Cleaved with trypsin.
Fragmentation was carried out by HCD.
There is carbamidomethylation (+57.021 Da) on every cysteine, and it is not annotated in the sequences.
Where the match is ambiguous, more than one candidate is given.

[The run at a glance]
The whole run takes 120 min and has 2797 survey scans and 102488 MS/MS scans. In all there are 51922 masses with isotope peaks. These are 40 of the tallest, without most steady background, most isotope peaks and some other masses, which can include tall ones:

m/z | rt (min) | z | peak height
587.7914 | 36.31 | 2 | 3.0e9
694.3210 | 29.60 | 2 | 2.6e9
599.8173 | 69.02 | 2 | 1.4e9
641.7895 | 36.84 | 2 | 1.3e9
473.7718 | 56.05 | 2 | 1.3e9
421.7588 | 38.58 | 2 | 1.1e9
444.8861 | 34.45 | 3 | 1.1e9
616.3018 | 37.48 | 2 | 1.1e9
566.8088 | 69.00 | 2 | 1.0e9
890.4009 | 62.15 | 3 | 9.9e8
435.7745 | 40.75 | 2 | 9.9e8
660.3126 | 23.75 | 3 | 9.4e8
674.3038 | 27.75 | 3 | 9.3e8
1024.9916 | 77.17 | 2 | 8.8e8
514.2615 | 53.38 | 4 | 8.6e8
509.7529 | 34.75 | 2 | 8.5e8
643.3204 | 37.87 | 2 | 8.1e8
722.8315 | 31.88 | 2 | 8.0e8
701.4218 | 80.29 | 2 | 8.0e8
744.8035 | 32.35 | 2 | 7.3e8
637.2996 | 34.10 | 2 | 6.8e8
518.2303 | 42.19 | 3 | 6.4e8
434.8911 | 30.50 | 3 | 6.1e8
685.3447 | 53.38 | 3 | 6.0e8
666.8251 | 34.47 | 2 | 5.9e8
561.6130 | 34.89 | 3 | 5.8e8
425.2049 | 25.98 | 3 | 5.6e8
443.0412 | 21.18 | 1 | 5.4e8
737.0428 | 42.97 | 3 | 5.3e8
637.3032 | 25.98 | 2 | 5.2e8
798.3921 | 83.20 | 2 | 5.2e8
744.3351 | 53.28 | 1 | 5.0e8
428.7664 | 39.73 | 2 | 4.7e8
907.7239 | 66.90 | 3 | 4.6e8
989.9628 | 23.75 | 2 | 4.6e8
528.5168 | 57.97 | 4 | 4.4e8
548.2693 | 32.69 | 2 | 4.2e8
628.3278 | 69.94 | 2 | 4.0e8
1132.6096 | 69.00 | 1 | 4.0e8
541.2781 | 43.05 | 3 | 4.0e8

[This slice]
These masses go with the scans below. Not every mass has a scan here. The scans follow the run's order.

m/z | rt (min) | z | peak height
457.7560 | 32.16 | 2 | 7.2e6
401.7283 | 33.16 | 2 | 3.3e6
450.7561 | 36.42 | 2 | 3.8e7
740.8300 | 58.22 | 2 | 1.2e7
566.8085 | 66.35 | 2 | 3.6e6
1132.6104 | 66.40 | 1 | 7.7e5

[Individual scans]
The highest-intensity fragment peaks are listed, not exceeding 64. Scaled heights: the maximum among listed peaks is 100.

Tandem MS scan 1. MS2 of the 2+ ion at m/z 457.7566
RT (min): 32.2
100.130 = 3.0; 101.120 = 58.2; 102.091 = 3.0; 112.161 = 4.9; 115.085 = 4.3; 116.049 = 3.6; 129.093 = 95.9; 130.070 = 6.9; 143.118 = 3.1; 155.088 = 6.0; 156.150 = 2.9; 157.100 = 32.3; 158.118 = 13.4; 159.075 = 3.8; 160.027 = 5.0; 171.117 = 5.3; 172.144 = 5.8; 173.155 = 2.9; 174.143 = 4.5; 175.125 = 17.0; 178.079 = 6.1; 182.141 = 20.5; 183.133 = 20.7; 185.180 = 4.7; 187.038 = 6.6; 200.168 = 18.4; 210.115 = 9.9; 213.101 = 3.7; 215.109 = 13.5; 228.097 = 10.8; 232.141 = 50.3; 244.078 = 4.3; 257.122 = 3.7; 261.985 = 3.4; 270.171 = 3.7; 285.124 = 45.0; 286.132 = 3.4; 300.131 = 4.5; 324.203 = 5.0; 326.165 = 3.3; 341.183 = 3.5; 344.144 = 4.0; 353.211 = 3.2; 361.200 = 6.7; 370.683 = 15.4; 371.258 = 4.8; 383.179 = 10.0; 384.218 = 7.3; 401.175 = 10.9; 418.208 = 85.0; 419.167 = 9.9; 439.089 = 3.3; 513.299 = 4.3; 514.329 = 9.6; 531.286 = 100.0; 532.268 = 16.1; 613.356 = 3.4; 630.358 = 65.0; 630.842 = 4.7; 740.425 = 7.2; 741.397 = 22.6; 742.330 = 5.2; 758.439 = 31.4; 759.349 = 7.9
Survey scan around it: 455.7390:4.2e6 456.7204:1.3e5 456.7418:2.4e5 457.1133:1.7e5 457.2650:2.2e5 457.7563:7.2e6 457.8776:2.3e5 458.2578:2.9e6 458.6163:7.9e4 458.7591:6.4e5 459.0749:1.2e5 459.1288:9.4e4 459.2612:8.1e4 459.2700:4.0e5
Peak annotations: y1 +R = 175.125, y2 +G = 232.141, y4 +GE = 418.208, y5 +L = 531.286, y6 +V = 630.358, y7 +Q = 758.439, b2 +GV = 157.100, b4 +QV = 384.218, y2-NH3 = 215.109, y3-NH3 = 344.144, y4-NH3 = 401.175, y5-H2O = 513.299, y6-NH3 = 613.356, y7-H2O = 740.425, y7-NH3 = 741.397, internal LG-CO = 143.118, internal LG = 171.117
Best match: GVQVLGEGR (prob. 99%)

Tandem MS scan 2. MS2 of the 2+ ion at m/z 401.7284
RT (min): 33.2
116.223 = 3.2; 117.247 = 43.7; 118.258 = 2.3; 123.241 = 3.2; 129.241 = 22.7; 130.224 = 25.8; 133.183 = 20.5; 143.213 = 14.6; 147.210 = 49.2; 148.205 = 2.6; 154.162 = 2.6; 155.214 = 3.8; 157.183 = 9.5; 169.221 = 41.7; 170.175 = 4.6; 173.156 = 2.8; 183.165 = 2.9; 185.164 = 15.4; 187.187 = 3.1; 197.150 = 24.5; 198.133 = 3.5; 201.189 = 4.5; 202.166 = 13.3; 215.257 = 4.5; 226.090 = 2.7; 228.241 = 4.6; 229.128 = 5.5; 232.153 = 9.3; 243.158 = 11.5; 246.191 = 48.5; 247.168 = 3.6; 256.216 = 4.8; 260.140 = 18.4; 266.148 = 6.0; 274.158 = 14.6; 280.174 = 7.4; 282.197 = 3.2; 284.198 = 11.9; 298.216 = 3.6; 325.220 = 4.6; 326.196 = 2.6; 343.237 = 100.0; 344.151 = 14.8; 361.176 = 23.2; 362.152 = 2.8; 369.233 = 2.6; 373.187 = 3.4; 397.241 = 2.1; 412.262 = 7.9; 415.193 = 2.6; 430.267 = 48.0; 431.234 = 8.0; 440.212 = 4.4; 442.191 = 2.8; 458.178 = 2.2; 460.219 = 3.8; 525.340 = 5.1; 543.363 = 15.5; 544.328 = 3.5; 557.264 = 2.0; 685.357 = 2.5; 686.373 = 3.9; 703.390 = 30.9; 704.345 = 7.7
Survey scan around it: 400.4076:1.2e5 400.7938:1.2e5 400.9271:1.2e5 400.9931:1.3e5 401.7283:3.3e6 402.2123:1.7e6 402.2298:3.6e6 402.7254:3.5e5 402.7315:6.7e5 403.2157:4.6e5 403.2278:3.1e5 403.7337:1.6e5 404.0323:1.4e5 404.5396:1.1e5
Peak annotations: y2 +VK = 246.191, y3 +P = 343.237, y4 +S = 430.267, y5 +L = 543.363, y6 +C = 703.390, b3 +VCL = 373.187, b4 +S = 460.219, b5 +P = 557.264, y3-H2O = 325.220, y3-NH3 = 326.196, y4-H2O = 412.262, y5-H2O = 525.340, y6-H2O = 685.357, y6-NH3 = 686.373, internal LSPV = 397.241
Best match: VCLSPVK (prob. 99%)

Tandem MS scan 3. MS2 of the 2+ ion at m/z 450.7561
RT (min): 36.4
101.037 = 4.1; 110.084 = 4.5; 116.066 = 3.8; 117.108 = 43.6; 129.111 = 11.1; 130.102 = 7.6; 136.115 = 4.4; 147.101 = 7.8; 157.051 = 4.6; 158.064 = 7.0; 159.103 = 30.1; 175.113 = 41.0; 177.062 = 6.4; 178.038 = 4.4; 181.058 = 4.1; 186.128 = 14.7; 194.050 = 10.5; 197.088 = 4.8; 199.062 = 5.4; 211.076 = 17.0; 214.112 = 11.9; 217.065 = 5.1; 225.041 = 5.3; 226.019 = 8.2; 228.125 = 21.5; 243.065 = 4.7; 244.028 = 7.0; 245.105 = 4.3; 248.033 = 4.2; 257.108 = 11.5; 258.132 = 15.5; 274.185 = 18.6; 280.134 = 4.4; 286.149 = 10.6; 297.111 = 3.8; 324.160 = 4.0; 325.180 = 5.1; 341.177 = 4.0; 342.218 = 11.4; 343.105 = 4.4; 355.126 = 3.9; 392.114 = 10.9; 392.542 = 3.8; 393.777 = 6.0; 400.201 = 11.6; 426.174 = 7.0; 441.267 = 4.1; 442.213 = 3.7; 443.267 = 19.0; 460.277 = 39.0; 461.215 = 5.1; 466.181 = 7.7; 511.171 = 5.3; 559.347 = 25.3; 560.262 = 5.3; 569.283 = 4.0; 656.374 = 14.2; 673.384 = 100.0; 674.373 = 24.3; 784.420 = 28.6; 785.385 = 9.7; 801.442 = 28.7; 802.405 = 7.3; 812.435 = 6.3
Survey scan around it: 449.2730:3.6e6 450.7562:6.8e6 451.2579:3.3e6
Peak annotations: y1 +R = 175.113, y2 +V = 274.185, y3 +W = 460.277, y4 +V = 559.347, y5 +N = 673.384, y6 +Q = 801.442, y5-NH3 = 656.374, y6-NH3 = 784.420, b3-H2O = 324.160, internal NVW = 400.201, immonium R = 129.111
Best match: VQNVWVR (prob. 99%)

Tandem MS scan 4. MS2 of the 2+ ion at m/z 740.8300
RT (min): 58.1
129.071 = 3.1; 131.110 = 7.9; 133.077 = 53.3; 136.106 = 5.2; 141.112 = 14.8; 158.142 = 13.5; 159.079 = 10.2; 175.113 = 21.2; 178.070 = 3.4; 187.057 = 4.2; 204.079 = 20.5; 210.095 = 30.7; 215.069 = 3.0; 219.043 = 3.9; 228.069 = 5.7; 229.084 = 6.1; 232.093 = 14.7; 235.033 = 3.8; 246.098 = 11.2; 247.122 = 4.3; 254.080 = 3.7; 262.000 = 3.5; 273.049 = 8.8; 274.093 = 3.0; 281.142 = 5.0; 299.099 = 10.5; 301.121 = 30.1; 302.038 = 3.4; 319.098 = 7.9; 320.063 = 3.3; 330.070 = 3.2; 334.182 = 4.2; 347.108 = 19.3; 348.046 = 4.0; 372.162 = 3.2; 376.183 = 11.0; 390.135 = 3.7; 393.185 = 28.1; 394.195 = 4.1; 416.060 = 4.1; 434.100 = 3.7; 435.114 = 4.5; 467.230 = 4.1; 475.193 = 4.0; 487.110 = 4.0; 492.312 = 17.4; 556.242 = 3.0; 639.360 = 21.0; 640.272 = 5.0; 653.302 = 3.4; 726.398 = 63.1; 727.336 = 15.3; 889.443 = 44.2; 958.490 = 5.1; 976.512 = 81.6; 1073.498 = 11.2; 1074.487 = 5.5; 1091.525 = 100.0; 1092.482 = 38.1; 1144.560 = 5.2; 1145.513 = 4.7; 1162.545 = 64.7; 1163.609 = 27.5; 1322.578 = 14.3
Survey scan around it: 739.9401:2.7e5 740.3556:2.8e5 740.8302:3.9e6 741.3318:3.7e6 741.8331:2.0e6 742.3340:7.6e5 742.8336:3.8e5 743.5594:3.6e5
Peak annotations: y1 +R = 175.113, y4 +VFA = 492.312, y5 +F = 639.360, y6 +S = 726.398, y7 +Y = 889.443, y8 +S = 976.512, y9 +D = 1091.525, y10 +A = 1162.545, y11 +C = 1322.578, b2 +GT = 159.079, b3 +C = 319.098, b4 +A = 390.135, y3-NH3 = 376.183, y8-H2O = 958.490, y9-H2O = 1073.498, y9-NH3 = 1074.487, y10-H2O = 1144.560, y10-NH3 = 1145.513, y11-NH3 2+ = 653.302
Best match: GTCADSYSFVFAR (prob. 99%)

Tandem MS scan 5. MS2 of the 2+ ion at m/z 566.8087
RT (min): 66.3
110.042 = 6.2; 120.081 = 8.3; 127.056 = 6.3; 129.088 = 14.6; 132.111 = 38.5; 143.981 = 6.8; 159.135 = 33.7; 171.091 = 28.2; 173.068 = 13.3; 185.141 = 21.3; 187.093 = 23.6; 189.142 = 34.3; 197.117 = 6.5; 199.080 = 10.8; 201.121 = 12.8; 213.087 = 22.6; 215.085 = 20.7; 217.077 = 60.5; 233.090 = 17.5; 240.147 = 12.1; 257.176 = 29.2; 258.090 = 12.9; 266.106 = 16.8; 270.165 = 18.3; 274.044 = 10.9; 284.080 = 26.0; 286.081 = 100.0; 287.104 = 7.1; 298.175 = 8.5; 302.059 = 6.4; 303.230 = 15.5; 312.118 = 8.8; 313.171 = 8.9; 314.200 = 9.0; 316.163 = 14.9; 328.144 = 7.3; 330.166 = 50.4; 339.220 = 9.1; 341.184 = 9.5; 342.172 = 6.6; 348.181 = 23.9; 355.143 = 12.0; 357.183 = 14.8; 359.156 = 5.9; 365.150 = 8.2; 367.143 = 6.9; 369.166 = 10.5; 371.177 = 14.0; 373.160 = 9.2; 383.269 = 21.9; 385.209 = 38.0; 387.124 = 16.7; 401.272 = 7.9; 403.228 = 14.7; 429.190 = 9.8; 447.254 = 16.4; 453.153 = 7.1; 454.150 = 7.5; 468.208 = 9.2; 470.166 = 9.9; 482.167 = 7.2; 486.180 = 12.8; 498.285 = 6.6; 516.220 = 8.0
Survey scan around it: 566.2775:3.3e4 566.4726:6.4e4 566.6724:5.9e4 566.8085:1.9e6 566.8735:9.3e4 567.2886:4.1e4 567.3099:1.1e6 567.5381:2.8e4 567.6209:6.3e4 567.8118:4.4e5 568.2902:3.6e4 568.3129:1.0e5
Peak annotations: y3 +DTL = 348.181, y4 +V = 447.254, b4 = 385.209, b5 +L = 498.285, y3-H2O = 330.166
Best match: GDIVLTSVDTL (prob. 90%)

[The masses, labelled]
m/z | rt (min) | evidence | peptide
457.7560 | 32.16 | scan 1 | GVQVLGEGR
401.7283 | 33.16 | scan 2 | VCLSPVK
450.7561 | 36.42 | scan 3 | VQNVWVR
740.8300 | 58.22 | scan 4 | GTCADSYSFVFAR
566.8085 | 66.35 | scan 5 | GDIVLTSVDTL
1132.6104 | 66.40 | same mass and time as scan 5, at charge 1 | GDIVLTSVDTL